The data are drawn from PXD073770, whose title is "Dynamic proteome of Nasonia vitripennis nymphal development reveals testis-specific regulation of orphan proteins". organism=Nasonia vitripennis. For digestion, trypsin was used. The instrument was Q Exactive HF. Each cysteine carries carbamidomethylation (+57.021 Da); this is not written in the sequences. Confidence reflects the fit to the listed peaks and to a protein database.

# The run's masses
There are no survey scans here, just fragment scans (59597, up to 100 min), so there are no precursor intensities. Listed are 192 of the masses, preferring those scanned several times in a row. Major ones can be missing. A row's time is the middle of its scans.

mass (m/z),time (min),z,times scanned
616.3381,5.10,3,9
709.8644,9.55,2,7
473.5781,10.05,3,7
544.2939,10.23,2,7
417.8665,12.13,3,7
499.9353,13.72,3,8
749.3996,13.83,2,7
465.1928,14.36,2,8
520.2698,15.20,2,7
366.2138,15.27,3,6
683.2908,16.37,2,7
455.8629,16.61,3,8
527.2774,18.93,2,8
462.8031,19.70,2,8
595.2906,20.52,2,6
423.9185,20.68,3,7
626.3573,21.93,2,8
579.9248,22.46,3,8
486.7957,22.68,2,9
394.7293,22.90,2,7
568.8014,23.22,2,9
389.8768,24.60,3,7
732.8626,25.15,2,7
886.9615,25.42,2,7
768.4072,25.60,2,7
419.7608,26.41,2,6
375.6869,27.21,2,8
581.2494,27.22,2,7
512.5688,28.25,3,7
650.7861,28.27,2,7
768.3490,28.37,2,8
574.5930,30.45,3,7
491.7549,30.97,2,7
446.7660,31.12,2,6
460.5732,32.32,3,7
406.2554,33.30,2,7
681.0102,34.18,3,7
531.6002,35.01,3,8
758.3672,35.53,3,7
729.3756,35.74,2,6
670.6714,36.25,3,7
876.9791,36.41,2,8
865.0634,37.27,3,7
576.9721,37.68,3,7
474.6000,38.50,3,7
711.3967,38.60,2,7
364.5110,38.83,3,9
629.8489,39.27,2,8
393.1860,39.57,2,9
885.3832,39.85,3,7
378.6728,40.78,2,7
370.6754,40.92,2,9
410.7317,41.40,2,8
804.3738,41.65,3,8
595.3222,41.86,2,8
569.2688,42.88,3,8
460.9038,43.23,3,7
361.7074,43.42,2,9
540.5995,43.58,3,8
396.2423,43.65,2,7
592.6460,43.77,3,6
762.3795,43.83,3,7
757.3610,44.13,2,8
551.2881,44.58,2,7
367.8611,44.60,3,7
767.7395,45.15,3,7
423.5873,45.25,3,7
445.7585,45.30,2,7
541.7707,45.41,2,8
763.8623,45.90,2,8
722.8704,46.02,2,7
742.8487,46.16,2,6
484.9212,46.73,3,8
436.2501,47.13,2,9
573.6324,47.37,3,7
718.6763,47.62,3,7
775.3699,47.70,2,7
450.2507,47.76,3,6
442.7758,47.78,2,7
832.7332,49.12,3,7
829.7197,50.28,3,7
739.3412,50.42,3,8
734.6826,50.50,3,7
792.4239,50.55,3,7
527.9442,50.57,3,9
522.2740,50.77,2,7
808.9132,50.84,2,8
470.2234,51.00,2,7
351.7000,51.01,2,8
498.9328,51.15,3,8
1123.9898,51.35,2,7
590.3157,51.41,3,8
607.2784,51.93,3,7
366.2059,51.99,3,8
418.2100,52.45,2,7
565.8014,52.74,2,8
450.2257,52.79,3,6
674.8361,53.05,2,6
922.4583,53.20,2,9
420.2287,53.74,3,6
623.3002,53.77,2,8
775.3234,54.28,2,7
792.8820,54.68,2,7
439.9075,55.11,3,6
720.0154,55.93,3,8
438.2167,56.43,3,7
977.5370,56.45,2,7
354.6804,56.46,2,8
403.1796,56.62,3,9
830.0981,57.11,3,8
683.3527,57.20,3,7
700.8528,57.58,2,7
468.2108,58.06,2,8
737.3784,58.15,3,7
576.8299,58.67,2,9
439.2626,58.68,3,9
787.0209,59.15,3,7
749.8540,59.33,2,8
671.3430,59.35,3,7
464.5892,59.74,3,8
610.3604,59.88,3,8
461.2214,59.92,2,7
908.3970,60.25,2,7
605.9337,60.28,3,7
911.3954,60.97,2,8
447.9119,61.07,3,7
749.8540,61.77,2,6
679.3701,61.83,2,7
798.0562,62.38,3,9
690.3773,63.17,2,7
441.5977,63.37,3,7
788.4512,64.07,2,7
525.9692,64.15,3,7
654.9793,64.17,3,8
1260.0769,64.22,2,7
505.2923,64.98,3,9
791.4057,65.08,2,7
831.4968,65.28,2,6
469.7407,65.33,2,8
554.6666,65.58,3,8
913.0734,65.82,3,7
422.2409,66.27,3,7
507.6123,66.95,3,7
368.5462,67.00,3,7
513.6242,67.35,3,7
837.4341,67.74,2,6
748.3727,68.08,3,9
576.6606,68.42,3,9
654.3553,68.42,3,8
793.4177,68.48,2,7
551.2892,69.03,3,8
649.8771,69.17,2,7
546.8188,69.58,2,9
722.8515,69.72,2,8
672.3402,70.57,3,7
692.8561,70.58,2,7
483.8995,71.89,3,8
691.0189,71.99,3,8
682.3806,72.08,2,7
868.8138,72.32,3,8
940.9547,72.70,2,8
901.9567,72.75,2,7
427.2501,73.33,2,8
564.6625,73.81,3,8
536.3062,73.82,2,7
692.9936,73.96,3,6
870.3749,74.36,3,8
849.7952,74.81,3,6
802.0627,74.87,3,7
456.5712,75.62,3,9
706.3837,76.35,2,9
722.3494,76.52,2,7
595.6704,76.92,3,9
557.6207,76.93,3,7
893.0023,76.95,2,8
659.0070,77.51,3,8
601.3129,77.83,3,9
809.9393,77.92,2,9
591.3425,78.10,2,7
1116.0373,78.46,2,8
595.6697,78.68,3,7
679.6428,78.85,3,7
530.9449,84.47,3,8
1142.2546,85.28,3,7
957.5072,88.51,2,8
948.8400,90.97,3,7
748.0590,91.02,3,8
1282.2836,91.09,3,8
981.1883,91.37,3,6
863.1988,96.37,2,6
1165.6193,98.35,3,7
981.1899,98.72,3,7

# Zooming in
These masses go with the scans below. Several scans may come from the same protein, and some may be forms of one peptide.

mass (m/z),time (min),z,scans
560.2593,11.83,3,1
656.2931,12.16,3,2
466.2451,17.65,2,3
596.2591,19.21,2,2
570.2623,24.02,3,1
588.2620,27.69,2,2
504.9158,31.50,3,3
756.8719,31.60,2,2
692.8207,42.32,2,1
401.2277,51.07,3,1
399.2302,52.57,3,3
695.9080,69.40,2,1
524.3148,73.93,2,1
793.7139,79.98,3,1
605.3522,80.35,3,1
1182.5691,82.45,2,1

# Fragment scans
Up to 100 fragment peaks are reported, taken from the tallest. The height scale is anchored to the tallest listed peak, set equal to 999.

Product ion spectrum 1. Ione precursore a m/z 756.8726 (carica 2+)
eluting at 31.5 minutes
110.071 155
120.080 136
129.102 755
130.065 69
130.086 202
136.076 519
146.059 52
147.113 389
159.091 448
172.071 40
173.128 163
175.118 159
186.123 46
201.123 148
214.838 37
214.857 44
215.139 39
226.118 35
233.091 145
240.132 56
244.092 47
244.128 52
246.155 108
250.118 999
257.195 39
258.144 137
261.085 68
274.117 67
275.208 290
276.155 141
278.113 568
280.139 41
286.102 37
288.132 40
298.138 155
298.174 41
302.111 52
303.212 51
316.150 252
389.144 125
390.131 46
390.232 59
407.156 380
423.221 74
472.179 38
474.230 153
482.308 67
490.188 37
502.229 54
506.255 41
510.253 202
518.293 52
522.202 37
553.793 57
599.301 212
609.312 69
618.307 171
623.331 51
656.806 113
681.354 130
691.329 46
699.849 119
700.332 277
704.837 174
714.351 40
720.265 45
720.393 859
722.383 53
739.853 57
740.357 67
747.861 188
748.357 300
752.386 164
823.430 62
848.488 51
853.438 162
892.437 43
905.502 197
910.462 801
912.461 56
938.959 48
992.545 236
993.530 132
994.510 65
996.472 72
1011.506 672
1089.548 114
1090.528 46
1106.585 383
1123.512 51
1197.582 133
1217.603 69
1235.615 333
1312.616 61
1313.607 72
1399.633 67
First choice: ISDWTGTAYQDKK - secure, 99%
What each peak is:
- 129.102: y(1)-H2O
- 130.086: y(1)-NH3
- 136.076: Imm-Y
- 147.113: y(1)
- 159.091: Imm-W
- 173.128: a(2)
- 201.123: b(2)
- 244.092: QD internal
- 244.128: DK internal
- 257.195: y(2)-H2O
- 274.117: DW-CO internal
- 275.208: y(2)
- 288.132: WT internal
- 298.138: b(3)-H2O
- 302.111: DW internal
- 316.150: b(3)
- 389.144: SDW internal
- 390.232: y(3)
- 474.230: a(4)
- 502.229: b(4)
- 506.255: y(9) 2+
- 518.293: y(4)
- 599.301: y(10) 2+
- 656.806: y(11) 2+
- 681.354: y(5)
- 691.329: y(12)-H2O 2+
- 700.332: y(12) 2+
- 747.861: precursor-H2O 2+
- 748.357: precursor-NH3 2+
- 752.386: y(6)
- 853.438: y(7)
- 892.437: y(8)-H2O
- 910.462: y(8)
- 1011.506: y(9)
- 1123.512: b(10)
- 1197.582: y(10)
- 1312.616: y(11)
- 1399.633: y(12)
Probably co-isolated: NYENSGKPLSFEK (2+), giving y(2) 276.155, b(2) 278.113, b(3) 407.156, y(3) 423.221, y(4) 510.253, y(6) 720.393, y(7) 848.488, y(8) 905.502, y(10) 1106.585, y(11) 1235.615

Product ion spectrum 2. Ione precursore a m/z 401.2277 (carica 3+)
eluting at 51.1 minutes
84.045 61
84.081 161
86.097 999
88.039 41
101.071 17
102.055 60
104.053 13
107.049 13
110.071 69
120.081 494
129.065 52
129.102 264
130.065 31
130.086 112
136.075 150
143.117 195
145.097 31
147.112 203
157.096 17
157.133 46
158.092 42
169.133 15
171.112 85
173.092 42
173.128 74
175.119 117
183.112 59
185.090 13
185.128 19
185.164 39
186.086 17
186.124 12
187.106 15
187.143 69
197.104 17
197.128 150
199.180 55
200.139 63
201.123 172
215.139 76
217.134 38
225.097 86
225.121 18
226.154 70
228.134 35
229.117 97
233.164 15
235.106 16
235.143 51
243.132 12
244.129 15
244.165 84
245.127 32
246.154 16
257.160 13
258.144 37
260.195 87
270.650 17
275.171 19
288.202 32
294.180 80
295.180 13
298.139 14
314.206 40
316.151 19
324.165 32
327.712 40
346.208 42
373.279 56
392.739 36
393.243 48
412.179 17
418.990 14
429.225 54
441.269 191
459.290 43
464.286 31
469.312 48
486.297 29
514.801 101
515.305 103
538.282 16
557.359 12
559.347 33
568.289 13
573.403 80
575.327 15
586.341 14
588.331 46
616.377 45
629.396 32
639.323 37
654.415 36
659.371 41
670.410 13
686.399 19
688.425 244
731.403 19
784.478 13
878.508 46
First choice: VSHPFAVAVFK - secure, 99%
What each peak is:
- 84.081: Imm-K-NH3
- 110.071: Imm-H
- 120.081: Imm-F
- 129.102: y(1)-H2O
- 130.086: y(1)-NH3
- 147.112: y(1)
- 187.106: b(2)
- 197.128: y(3) 2+
- 294.180: y(2)
- 324.165: b(3)
- 393.243: y(3)
- 464.286: y(4)
- 568.289: b(5)
- 639.323: b(6)
- 878.508: y(8)

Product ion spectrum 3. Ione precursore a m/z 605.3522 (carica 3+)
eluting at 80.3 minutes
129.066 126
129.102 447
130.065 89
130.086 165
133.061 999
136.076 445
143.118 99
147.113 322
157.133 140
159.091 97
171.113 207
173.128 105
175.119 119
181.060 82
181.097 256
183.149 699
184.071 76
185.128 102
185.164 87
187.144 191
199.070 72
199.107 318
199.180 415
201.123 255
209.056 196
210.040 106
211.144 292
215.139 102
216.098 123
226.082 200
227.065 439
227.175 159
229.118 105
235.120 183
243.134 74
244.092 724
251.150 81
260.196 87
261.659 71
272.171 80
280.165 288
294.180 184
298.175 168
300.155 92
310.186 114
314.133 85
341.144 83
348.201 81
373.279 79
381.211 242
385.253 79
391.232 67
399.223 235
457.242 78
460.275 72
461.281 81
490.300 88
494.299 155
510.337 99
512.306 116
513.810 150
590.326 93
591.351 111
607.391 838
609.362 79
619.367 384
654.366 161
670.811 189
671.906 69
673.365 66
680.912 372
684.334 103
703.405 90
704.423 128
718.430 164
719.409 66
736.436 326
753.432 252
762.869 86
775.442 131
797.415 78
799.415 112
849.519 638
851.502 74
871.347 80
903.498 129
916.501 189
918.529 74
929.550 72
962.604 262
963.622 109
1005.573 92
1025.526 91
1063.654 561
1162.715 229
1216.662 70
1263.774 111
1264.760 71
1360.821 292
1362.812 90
First choice: DQPLPTVTILEPHLLK - secure, 99%
What each peak is:
- 129.102: y(1)-H2O
- 130.086: y(1)-NH3
- 147.113: y(1)
- 187.144: y(3) 2+
- 216.098: a(2)
- 226.082: b(2)-H2O
- 227.065: b(2)-NH3
- 244.092: b(2)
- 260.196: y(2)
- 280.165: PTV-H2O internal
- 298.175: PTV internal
- 341.144: b(3)
- 348.201: PHL internal
- 373.279: y(3)
- 399.223: PTVT internal
- 510.337: y(4)
- 512.306: PTVTI internal
- 607.391: y(5)
- 609.362: PLPTVT internal
- 671.906: y(12)-H2O 2+
- 680.912: y(12) 2+
- 718.430: y(6)-H2O
- 719.409: y(6)-NH3
- 736.436: y(6)
- 849.519: y(7)
- 962.604: y(8)
- 1063.654: y(9)
- 1162.715: y(10)
- 1263.774: y(11)
- 1360.821: y(12)

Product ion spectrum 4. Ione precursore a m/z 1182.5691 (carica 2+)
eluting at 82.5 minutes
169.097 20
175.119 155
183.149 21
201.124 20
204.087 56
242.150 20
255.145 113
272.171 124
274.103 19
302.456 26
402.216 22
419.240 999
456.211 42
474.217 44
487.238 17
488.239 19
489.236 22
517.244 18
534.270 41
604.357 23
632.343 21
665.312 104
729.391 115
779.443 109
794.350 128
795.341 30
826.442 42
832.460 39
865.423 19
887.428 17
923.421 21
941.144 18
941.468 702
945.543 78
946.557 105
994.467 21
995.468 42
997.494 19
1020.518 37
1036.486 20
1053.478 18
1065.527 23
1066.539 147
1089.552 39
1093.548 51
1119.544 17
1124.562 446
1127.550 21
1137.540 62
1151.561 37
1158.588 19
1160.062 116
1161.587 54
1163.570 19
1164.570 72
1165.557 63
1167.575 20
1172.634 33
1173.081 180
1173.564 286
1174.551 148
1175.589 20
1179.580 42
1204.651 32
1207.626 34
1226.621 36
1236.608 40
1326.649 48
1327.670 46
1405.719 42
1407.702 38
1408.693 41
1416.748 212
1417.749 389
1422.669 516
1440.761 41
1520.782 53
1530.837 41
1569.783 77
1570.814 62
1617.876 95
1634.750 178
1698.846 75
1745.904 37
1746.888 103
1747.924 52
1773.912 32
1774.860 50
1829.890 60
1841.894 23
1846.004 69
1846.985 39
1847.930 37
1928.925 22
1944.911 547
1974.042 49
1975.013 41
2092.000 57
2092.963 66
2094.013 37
First choice: DASVTVRPDWVTIEEMDFPR via the M+1 peak - secure, 99%
What each peak is:
- 175.119: y(1)
- 201.124: VT internal
- 255.145: y(2)-NH3
- 272.171: y(2)
- 274.103: b(3)
- 402.216: y(3)-NH3
- 419.240: y(3)
- 456.211: b(5)-H2O
- 474.217: b(5)
- 517.244: y(4)-NH3
- 534.270: y(4)
- 665.312: y(5)
- 729.391: b(7)
- 794.350: y(6)
- 826.442: b(8)
- 887.428: y(14)-NH3 2+
- 941.468: b(9)
- 1036.486: y(8)
- 1124.562: y(19) 2+
- 1127.550: b(10)
- 1137.540: y(9)
- 1173.081: precursor-H2O 2+
- 1173.564: precursor-NH3 2+
- 1226.621: b(11)
- 1236.608: y(10)
- 1327.670: b(12)
- 1422.669: y(11)
- 1440.761: b(13)
- 1569.783: b(14)
- 1634.750: y(13)
- 1698.846: b(15)
- 1829.890: b(16)
- 1944.911: b(17)
- 2092.000: b(18)

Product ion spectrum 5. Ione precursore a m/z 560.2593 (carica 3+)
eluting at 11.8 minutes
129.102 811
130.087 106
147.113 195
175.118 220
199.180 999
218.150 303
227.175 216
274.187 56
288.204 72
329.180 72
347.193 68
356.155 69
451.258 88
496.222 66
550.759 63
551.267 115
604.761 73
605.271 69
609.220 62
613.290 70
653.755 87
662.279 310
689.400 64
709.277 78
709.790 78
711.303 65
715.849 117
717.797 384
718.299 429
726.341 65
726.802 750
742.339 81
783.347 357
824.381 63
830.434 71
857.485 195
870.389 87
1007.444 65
First choice: LLEDSNHQEHEEAK - secure, 99%
What each peak is:
- 129.102: y(1)-H2O
- 130.087: y(1)-NH3
- 147.113: y(1)
- 199.180: a(2)
- 218.150: y(2)
- 227.175: b(2)
- 329.180: y(3)-H2O
- 347.193: y(3)
- 604.761: y(10) 2+
- 613.290: y(5)
- 662.279: y(11) 2+
- 717.797: y(12)-H2O 2+
- 718.299: y(12)-NH3 2+
- 726.802: y(12) 2+
- 742.339: y(6)
- 783.347: y(13) 2+
- 870.389: y(7)
- 1007.444: y(8)

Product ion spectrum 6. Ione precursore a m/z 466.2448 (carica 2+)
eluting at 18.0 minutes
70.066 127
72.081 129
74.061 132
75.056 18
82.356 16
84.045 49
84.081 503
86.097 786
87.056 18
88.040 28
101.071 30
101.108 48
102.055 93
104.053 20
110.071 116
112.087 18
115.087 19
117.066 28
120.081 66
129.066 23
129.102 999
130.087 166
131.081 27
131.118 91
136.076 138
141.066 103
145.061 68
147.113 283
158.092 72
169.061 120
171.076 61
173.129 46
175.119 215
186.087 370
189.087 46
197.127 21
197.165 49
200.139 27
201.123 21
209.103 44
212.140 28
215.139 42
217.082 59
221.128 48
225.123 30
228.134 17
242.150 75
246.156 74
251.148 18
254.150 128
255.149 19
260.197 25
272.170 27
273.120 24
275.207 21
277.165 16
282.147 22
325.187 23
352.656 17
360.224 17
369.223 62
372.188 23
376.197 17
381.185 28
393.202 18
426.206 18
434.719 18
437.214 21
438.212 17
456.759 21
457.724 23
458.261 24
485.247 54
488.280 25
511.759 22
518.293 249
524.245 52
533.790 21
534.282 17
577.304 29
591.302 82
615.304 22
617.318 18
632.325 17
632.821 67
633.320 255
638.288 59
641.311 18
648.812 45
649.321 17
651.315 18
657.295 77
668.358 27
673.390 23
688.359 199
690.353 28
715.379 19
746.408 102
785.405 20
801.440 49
First choice: ANLDGTNVK - secure, 99%
What each peak is:
- 72.081: Imm-V
- 74.061: Imm-T
- 84.081: Imm-K-NH3
- 86.097: Imm-L/I
- 87.056: Imm-N
- 88.040: Imm-D
- 101.108: Imm-K
- 129.102: y(1)-H2O
- 130.087: y(1)-NH3
- 147.113: y(1)
- 158.092: a(2)
- 169.061: b(2)-NH3
- 186.087: b(2)
- 273.120: GTN internal
- 282.147: b(3)-NH3
- 360.224: y(3)
- 372.188: GTNV internal
- 518.293: y(5)
- 615.304: y(6)-H2O
- 633.320: y(6)
- 746.408: y(7)

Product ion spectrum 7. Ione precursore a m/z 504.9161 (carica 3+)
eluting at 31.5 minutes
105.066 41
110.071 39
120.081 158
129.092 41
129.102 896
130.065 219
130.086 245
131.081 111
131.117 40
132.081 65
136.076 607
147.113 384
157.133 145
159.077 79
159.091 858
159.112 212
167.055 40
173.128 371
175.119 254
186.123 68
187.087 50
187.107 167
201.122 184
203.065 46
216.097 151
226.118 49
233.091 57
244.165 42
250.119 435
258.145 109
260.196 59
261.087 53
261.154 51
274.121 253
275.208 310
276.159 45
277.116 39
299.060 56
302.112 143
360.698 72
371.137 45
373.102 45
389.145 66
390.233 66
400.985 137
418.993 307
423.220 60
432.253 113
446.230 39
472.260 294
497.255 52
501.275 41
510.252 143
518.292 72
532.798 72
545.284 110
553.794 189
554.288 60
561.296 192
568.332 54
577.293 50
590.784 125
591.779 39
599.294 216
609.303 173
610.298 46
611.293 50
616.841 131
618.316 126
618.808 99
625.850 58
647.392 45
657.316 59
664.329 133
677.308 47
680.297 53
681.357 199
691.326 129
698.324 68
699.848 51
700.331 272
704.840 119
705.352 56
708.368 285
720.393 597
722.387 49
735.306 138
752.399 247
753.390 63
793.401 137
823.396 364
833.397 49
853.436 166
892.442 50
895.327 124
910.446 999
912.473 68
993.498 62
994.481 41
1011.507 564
The same neutral mass as scan 1, in a different charge state and at about the same time. Recurring here: scan 1's y(4), y(5), y(6), y(7), y(8), y(9), y(10) 2+ and y(12) 2+.
First choice: ISDWTGTAYQDKK - secure, 99%
What each peak is:
- 129.102: y(1)-H2O
- 130.086: y(1)-NH3
- 131.081: TG-CO internal
- 136.076: Imm-Y
- 147.113: y(1)
- 159.077: TG internal
- 159.091: Imm-W
- 173.128: a(2)
- 187.107: y(3)-NH3 2+
- 201.122: b(2)
- 203.065: SD internal
- 275.208: y(2)
- 302.112: DW internal
- 389.145: SDW internal
- 390.233: y(3)
- 497.255: y(9)-H2O 2+
- 501.275: y(4)-NH3
- 518.292: y(4)
- 590.784: y(10)-NH3 2+
- 599.294: y(10) 2+
- 664.329: y(5)-NH3
- 681.357: y(5)
- 691.326: y(12)-H2O 2+
- 700.331: y(12) 2+
- 752.399: y(6)
- 853.436: y(7)
- 892.442: y(8)-H2O
- 910.446: y(8)
- 993.498: y(9)-H2O
- 994.481: y(9)-NH3
- 1011.507: y(9)
Probably co-isolated: VSDFETGVR (2+), giving y(1) 175.119, y(4) 432.253, y(5) 561.296, y(6) 708.368, y(7) 823.396

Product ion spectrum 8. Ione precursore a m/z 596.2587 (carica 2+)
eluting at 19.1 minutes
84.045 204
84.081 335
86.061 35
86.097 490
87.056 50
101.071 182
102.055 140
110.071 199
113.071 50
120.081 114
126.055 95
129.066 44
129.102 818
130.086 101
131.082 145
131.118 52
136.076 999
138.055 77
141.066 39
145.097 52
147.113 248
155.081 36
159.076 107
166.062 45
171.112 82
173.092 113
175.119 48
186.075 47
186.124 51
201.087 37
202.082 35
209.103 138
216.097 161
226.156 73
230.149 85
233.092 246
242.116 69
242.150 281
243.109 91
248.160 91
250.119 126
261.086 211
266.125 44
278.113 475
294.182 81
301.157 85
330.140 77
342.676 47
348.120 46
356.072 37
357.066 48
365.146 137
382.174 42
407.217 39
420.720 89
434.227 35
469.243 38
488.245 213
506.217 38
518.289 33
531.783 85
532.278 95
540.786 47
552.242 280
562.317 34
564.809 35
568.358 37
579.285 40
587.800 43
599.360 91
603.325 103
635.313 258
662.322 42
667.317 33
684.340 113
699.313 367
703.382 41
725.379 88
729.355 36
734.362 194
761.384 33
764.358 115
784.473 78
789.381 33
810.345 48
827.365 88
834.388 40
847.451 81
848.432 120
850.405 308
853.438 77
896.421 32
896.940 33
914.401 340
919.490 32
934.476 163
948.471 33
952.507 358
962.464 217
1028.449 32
First choice: YNSQFGGSGM[Oxidation]K - secure, 99%
What each peak is:
- 84.045: Imm-Q-NH3
- 84.081: Imm-K-NH3
- 87.056: Imm-N
- 101.071: Imm-Q
- 120.081: Imm-F
- 129.102: y(1)-H2O
- 130.086: y(1)-NH3
- 136.076: Imm-Y
- 147.113: y(1)
- 202.082: GGS internal
- 230.149: y(2)-CH4SO
- 250.119: a(2)
- 261.086: b(2)-NH3
- 278.113: b(2)
- 330.140: NSQ internal
- 348.120: b(3)-NH3
- 365.146: b(3)
- 488.245: y(6)-CH4SO
- 506.217: y(10)-NH3 2+
- 552.242: y(6)
- 635.313: y(7)-CH4SO
- 699.313: y(7)
- 810.345: y(8)-NH3
- 827.365: y(8)
- 850.405: y(9)-CH4SO
- 914.401: y(9)
- 1028.449: y(10)

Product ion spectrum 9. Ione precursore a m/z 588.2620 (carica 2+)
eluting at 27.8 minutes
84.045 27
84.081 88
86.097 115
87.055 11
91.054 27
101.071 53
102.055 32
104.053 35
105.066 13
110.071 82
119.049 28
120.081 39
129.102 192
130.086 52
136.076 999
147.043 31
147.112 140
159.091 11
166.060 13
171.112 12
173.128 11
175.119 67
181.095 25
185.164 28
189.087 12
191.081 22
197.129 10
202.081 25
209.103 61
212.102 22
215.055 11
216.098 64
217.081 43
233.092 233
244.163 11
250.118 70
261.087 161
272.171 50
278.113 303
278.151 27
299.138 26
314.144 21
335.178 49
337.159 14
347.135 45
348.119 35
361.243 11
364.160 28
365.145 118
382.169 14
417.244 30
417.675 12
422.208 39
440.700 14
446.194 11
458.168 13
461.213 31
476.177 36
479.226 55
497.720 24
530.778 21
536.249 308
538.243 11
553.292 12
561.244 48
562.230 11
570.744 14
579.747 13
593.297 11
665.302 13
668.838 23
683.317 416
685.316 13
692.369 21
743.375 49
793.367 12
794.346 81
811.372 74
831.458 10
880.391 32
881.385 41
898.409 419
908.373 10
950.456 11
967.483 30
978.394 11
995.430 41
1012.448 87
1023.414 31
Against scan 8, the neutral mass is about 15.99 Da lighter. Recurring here: scan 8's b(2), b(3) and y(1). Shifted by that mass: that scan's y(6) to 536.249, y(7) to 683.317, y(8) to 811.372, y(9) to 898.409, y(10) to 1012.448.
First choice: YNSQFGGSGMK - secure, 99%
What each peak is:
- 84.045: Imm-Q-NH3
- 84.081: Imm-K-NH3
- 87.055: Imm-N
- 101.071: Imm-Q
- 104.053: Imm-M
- 120.081: Imm-F
- 129.102: y(1)-H2O
- 130.086: y(1)-NH3
- 136.076: Imm-Y
- 147.112: y(1)
- 202.081: NS internal
- 216.098: SQ internal
- 250.118: a(2)
- 261.087: b(2)-NH3
- 278.113: b(2)
- 278.151: y(2)
- 335.178: y(3)
- 347.135: b(3)-H2O
- 348.119: b(3)-NH3
- 365.145: b(3)
- 422.208: y(4)
- 440.700: y(9)-H2O 2+
- 461.213: y(5)-H2O
- 476.177: b(4)-NH3
- 479.226: y(5)
- 497.720: y(10)-H2O 2+
- 536.249: y(6)
- 579.747: precursor-NH3 2+
- 665.302: y(7)-H2O
- 683.317: y(7)
- 793.367: y(8)-H2O
- 794.346: y(8)-NH3
- 811.372: y(8)
- 880.391: y(9)-H2O
- 881.385: y(9)-NH3
- 898.409: y(9)
- 995.430: y(10)-NH3
- 1012.448: y(10)

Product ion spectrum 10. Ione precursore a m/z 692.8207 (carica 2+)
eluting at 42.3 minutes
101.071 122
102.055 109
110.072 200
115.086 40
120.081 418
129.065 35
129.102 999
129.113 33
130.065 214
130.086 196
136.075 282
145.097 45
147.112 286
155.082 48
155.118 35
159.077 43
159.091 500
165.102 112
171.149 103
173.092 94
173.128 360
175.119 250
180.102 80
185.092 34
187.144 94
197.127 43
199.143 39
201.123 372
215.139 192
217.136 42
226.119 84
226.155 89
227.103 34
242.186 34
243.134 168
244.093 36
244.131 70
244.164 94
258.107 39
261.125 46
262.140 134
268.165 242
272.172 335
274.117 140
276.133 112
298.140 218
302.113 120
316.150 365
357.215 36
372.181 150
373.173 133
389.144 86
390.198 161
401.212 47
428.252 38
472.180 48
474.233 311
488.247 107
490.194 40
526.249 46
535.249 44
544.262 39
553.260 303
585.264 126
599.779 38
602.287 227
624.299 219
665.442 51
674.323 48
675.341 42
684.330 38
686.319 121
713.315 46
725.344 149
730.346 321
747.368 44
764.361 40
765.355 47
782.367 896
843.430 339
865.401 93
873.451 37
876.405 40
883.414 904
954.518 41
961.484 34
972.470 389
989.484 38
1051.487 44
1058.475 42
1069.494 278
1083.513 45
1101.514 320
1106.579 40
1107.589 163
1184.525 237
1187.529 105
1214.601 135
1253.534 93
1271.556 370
Against scan 7, this peptide measures about 128.10 Da lighter. The peaks in common include that scan's b(2) and y(1). Moved by the same mass: that scan's y(3) to 262.140 (y(2) here), y(4) to 390.198 (y(3) here), y(5) to 553.260 (y(4) here), y(6) to 624.299 (y(5) here), y(7) to 725.344 (y(6) here).
First choice: ISDWTGTAYQDK - secure, 99%
What each peak is:
- 101.071: Imm-Q
- 129.102: y(1)-H2O
- 130.086: y(1)-NH3
- 136.075: Imm-Y
- 145.097: TA-CO internal
- 147.112: y(1)
- 155.082: TA-H2O internal
- 159.077: TG internal
- 159.091: Imm-W
- 173.092: TA internal
- 173.128: a(2)
- 201.123: b(2)
- 244.093: QD internal
- 244.131: y(2)-H2O
- 262.140: y(2)
- 274.117: DW-CO internal
- 298.140: b(3)-H2O
- 302.113: DW internal
- 316.150: b(3)
- 373.173: y(3)-NH3
- 389.144: SDW internal
- 390.198: y(3)
- 490.194: SDWT internal
- 526.249: y(9)-H2O 2+
- 535.249: y(9) 2+
- 553.260: y(4)
- 585.264: b(5)-H2O
- 624.299: y(5)
- 725.344: y(6)
- 764.361: y(7)-H2O
- 782.367: y(7)
- 865.401: y(8)-H2O
- 883.414: y(8)
- 1051.487: y(9)-H2O
- 1069.494: y(9)
- 1184.525: y(10)
- 1253.534: y(11)-H2O
- 1271.556: y(11)

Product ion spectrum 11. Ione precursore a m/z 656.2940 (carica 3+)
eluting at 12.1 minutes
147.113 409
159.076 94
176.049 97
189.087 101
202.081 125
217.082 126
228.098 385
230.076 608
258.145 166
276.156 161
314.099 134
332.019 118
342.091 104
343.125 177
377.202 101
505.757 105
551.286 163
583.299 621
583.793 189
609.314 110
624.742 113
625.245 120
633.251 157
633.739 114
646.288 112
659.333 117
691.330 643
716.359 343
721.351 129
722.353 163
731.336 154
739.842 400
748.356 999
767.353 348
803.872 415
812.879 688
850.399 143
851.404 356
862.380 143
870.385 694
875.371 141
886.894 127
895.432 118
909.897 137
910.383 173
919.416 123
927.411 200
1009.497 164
First choice: [Acetyl]-ANDENTDGVNKSEKM[Oxidation]EK - secure, 99%
What each peak is:
- 147.113: y(1)
- 189.087: TD-CO internal
- 202.081: ND-CO internal
- 217.082: TD internal
- 228.098: b(2)
- 230.076: ND internal
- 258.145: y(2)-H2O
- 276.156: y(2)
- 343.125: b(3)
- 551.286: y(4)
- 583.299: y(10) 2+
- 659.333: y(12)-CH4SO 2+
- 691.330: y(12) 2+
- 716.359: y(13)-CH4SO 2+
- 739.842: y(13)-NH3 2+
- 748.356: y(13) 2+
- 767.353: y(6)
- 803.872: y(14)-H2O 2+
- 812.879: y(14) 2+
- 870.385: y(15) 2+
- 927.411: y(16) 2+
- 1009.497: y(8)

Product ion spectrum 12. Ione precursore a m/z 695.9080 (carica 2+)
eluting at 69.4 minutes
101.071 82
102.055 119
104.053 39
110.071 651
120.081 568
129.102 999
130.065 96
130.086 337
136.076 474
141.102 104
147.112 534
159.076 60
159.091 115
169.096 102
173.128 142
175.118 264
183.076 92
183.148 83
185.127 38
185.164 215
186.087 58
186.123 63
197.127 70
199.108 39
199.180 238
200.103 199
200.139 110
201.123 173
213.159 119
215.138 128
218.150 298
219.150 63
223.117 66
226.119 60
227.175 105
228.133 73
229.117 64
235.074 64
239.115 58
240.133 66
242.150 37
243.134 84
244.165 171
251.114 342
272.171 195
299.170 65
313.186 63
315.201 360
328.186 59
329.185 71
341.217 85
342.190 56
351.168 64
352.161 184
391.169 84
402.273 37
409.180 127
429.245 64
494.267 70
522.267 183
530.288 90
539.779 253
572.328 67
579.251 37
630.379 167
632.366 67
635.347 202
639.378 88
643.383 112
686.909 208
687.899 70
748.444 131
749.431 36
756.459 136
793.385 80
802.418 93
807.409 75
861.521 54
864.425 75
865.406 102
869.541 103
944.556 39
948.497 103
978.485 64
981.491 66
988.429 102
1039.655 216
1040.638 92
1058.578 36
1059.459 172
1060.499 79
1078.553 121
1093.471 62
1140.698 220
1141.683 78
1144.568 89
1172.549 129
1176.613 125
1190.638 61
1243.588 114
First choice: [Acetyl]-AHTGLLILTNPAK - secure, 99%
What each peak is:
- 110.071: Imm-H
- 129.102: y(1)-H2O
- 130.086: y(1)-NH3
- 147.112: y(1)
- 200.139: y(2)-H2O
- 201.123: y(2)-NH3
- 218.150: y(2)
- 223.117: a(2)
- 251.114: b(2)
- 313.186: y(6)-H2O 2+
- 315.201: y(3)
- 352.161: b(3)
- 391.169: b(4)-H2O
- 409.180: b(4)
- 429.245: y(4)
- 522.267: b(5)
- 530.288: y(5)
- 630.379: y(12)-H2O 2+
- 635.347: b(6)
- 639.378: y(12) 2+
- 643.383: y(6)
- 686.909: precursor-H2O 2+
- 748.444: b(7)
- 756.459: y(7)
- 861.521: b(8)
- 869.541: y(8)
- 944.556: b(9)-H2O
- 1039.655: y(10)
- 1140.698: y(11)
Probably co-isolated: LLNALATLACNSK (2+), giving b(2) 227.175, b(3) 341.217, y(5) 579.251, y(7) 793.385, y(8) 864.425

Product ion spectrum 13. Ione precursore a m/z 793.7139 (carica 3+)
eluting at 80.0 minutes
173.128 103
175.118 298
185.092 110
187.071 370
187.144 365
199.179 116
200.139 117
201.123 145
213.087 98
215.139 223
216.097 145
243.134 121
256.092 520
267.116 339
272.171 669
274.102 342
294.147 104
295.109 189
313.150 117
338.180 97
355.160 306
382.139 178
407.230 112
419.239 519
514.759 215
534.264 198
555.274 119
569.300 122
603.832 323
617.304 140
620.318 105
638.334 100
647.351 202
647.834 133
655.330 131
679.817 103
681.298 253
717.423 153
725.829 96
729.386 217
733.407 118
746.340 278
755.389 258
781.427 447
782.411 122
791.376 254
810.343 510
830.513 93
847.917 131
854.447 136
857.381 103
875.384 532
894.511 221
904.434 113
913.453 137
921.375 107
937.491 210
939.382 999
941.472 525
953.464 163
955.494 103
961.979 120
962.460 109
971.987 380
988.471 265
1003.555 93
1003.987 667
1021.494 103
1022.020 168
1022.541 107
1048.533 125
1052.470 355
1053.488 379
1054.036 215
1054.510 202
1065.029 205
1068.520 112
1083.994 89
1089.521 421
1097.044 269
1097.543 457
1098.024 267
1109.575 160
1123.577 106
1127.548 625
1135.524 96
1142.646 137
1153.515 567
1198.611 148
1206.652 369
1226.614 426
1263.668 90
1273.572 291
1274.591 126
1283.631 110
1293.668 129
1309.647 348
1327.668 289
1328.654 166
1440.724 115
First choice: DASVTVRPDWVTIEEM[Oxidation]DFPR - secure, 99%
What each peak is:
- 173.128: VT-CO internal
- 175.118: y(1)
- 185.092: PD-CO internal
- 187.071: b(2)
- 187.144: TI-CO internal
- 201.123: VT internal
- 213.087: PD internal
- 215.139: TI internal
- 243.134: IE internal
- 256.092: b(3)-H2O
- 272.171: y(2)
- 274.102: b(3)
- 355.160: b(4)-H2O
- 419.239: y(3)
- 534.264: y(4)
- 555.274: b(6)-H2O
- 617.304: y(5)-CH4SO
- 655.330: b(12)-H2O 2+
- 681.298: y(5)
- 729.386: b(7)
- 746.340: y(6)-CH4SO
- 810.343: y(6)
- 875.384: y(7)-CH4SO
- 921.375: y(7)-H2O
- 939.382: y(7)
- 941.472: b(9)
- 953.464: y(15) 2+
- 971.987: y(16)-CH4SO 2+
- 988.471: y(8)-CH4SO
- 1003.987: y(16) 2+
- 1052.470: y(8)
- 1065.029: y(18)-CH4SO 2+
- 1089.521: y(9)-CH4SO
- 1097.044: y(18) 2+
- 1097.543: y(18) 2+ isotope
- 1127.548: b(10)
- 1153.515: y(9)
- 1198.611: a(11)
- 1226.614: b(11)
- 1309.647: b(12)-H2O
- 1327.668: b(12)

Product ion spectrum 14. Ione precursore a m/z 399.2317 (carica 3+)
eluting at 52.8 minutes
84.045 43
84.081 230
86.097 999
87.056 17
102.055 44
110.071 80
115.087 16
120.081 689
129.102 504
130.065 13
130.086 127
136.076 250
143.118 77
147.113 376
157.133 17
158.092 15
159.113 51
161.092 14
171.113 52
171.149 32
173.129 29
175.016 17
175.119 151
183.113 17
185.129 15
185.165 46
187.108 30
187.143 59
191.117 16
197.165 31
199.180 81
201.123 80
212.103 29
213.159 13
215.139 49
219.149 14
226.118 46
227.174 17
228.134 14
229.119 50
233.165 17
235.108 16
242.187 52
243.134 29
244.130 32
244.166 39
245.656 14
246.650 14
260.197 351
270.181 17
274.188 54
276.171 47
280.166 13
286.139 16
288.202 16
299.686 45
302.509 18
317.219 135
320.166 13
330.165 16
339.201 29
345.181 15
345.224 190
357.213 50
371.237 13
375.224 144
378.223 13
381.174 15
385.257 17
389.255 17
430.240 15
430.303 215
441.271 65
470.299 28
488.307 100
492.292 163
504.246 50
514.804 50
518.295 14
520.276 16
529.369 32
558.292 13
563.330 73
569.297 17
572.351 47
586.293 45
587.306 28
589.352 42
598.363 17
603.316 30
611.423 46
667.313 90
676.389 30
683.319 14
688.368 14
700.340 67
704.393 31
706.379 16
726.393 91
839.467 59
First choice: LDKIYAFAVR - secure, 99%
What each peak is:
- 84.081: Imm-K-NH3
- 86.097: Imm-L/I
- 120.081: Imm-F
- 136.076: Imm-Y
- 143.118: AV-CO internal
- 158.092: y(1)-NH3
- 171.113: AV internal
- 175.119: y(1)
- 201.123: a(2)
- 229.119: b(2)
- 235.108: YA internal
- 242.187: KI internal
- 244.130: DK internal
- 246.650: y(4) 2+
- 274.188: y(2)
- 339.201: b(3)-H2O
- 345.224: y(3)
- 357.213: b(3)
- 470.299: b(4)
- 492.292: y(4)
- 520.276: DKIY internal
- 563.330: y(5)
- 704.393: b(6)
- 726.393: y(6)
Probably co-isolated: FKIESTIDLK (3+), giving y(1) 147.113, y(2) 260.197, b(2) 276.171, y(3) 375.224, b(3) 389.255, y(4) 488.307, b(4) 518.295, y(5) 589.352, y(6) 676.389, b(6) 706.379

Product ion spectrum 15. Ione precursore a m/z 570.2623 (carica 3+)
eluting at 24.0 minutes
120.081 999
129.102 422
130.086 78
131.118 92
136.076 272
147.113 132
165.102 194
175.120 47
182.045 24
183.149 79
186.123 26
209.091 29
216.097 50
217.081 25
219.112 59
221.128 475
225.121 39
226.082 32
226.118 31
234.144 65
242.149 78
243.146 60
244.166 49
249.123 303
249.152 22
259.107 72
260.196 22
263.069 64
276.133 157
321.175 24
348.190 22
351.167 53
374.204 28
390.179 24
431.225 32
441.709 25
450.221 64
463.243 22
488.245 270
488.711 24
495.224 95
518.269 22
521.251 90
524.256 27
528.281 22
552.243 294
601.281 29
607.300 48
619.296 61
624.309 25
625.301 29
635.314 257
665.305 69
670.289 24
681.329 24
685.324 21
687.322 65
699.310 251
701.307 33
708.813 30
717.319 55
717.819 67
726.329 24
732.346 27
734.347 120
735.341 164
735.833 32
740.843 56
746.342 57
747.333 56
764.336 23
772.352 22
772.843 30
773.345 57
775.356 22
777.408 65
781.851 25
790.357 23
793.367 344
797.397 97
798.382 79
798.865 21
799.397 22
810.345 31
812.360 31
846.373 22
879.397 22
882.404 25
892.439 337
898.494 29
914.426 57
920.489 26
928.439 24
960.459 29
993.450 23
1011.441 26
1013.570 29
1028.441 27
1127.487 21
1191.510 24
Relative to scan 8, the neutral mass is about 517.26 Da heavier. Shared peaks include that scan's y(1), y(6), y(7) and y(10). Shifted by that mass: scan 8's b(3) to 882.404 (b(7) here).
First choice: FQNKYNSQFGGSGM[Oxidation]K - secure, 99%
What each peak is:
- 120.081: Imm-F
- 129.102: y(1)-H2O
- 130.086: y(1)-NH3
- 136.076: Imm-Y
- 147.113: y(1)
- 259.107: b(2)-NH3
- 276.133: b(2)
- 351.167: y(3)
- 374.204: y(4)-CH4SO
- 390.179: b(3)
- 431.225: y(5)-CH4SO
- 441.709: b(7) 2+
- 488.245: y(6)-CH4SO
- 495.224: y(5)
- 518.269: b(4)
- 552.243: y(6)
- 635.314: y(7)-CH4SO
- 681.329: b(5)
- 685.324: y(13)-CH4SO 2+
- 699.310: y(7)
- 708.813: y(13)-NH3 2+
- 717.319: y(13) 2+
- 717.819: y(13) 2+ isotope
- 772.352: y(14)-H2O 2+
- 772.843: b(14)-H2O 2+
- 781.851: b(14) 2+
- 810.345: y(8)-NH3
- 882.404: b(7)
- 993.450: b(8)-NH3
- 1028.441: y(10)
- 1191.510: y(11)

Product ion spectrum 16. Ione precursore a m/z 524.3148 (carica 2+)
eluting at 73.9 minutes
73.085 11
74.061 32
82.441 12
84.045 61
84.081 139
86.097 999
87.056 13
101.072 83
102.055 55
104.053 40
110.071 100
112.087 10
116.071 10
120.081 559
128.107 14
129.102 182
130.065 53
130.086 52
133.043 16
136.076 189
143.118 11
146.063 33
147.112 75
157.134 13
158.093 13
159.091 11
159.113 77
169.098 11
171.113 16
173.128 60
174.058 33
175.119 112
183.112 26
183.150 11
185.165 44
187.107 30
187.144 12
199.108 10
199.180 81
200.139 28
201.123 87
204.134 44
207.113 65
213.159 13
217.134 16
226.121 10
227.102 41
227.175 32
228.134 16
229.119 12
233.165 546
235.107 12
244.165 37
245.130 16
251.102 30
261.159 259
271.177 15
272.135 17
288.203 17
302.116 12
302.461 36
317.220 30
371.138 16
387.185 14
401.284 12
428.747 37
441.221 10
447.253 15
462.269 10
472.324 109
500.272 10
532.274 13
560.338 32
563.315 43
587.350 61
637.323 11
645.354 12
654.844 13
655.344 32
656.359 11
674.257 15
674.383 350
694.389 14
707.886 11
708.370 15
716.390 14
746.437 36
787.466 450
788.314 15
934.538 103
First choice: IFISDAILR - secure, 99%
What each peak is:
- 86.097: Imm-L/I
- 112.087: Imm-R-NH3
- 120.081: Imm-F
- 158.093: y(1)-NH3
- 173.128: IS-CO internal
- 175.119: y(1)
- 183.112: IS-H2O internal
- 199.180: IL-CO internal
- 201.123: IS internal
- 227.175: IL internal
- 233.165: a(2)
- 261.159: b(2)
- 271.177: y(2)-NH3
- 288.203: y(2)
- 387.185: ISDA internal
- 401.284: y(3)
- 472.324: y(4)
- 587.350: y(5)
- 674.383: y(6)
- 787.466: y(7)
- 934.538: y(8)

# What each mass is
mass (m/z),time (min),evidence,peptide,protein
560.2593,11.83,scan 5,LLEDSNHQEHEEAK,Bifunctional coenzyme A synthase (A0A7M7HDD9)
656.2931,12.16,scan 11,[Acetyl]-ANDENTDGVNKSEKM[Oxidation]EK,Eukaryotic translation initiation factor 3 subunit D (K7IM66)
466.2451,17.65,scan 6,ANLDGTNVK,Sortilin-related receptor (A0A7M7IY94)
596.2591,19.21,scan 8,YNSQFGGSGM[Oxidation]K,Eukaryotic translation initiation factor 3 subunit D (K7IM66)
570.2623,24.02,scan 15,FQNKYNSQFGGSGM[Oxidation]K,Eukaryotic translation initiation factor 3 subunit D (K7IM66)
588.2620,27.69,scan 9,YNSQFGGSGMK,Eukaryotic translation initiation factor 3 subunit D (K7IM66)
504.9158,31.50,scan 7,ISDWTGTAYQDKK,Eukaryotic translation initiation factor 3 subunit D (K7IM66)
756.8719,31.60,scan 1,ISDWTGTAYQDKK,Eukaryotic translation initiation factor 3 subunit D (K7IM66)
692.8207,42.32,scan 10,ISDWTGTAYQDK,Eukaryotic translation initiation factor 3 subunit D (K7IM66)
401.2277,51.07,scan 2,VSHPFAVAVFK,Sortilin-related receptor (A0A7M7IY94)
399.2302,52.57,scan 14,LDKIYAFAVR,Sortilin-related receptor (A0A7M7IY94)
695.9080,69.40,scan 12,[Acetyl]-AHTGLLILTNPAK,Bifunctional coenzyme A synthase (A0A7M7HDD9)
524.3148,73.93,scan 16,IFISDAILR,Bifunctional coenzyme A synthase (A0A7M7HDD9)
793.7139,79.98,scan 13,DASVTVRPDWVTIEEM[Oxidation]DFPR,Eukaryotic translation initiation factor 3 subunit D (K7IM66)
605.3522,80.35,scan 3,DQPLPTVTILEPHLLK,Sortilin-related receptor (A0A7M7IY94)
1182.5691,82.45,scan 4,DASVTVRPDWVTIEEMDFPR via the M+1 peak,Eukaryotic translation initiation factor 3 subunit D (K7IM66)

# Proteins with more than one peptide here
- Scans 1, 4, 7, 8, 9, 10, 11, 13 and 15: 6 peptides of Eukaryotic translation initiation factor 3 subunit D (K7IM66). These scans cover residues 2-18, 60-87 and 170-189 of its 558 residues.
- Scans 2, 3, 6 and 14: 4 peptides of Sortilin-related receptor (A0A7M7IY94). These scans cover residues 930-938, 990-1000, 1792-1807 and 2058-2067 of its 2179 residues.
- Scans 5, 12 and 16: 3 peptides of Bifunctional coenzyme A synthase (A0A7M7HDD9). These scans cover residues 2-14, 173-181 and 281-294 of its 525 residues.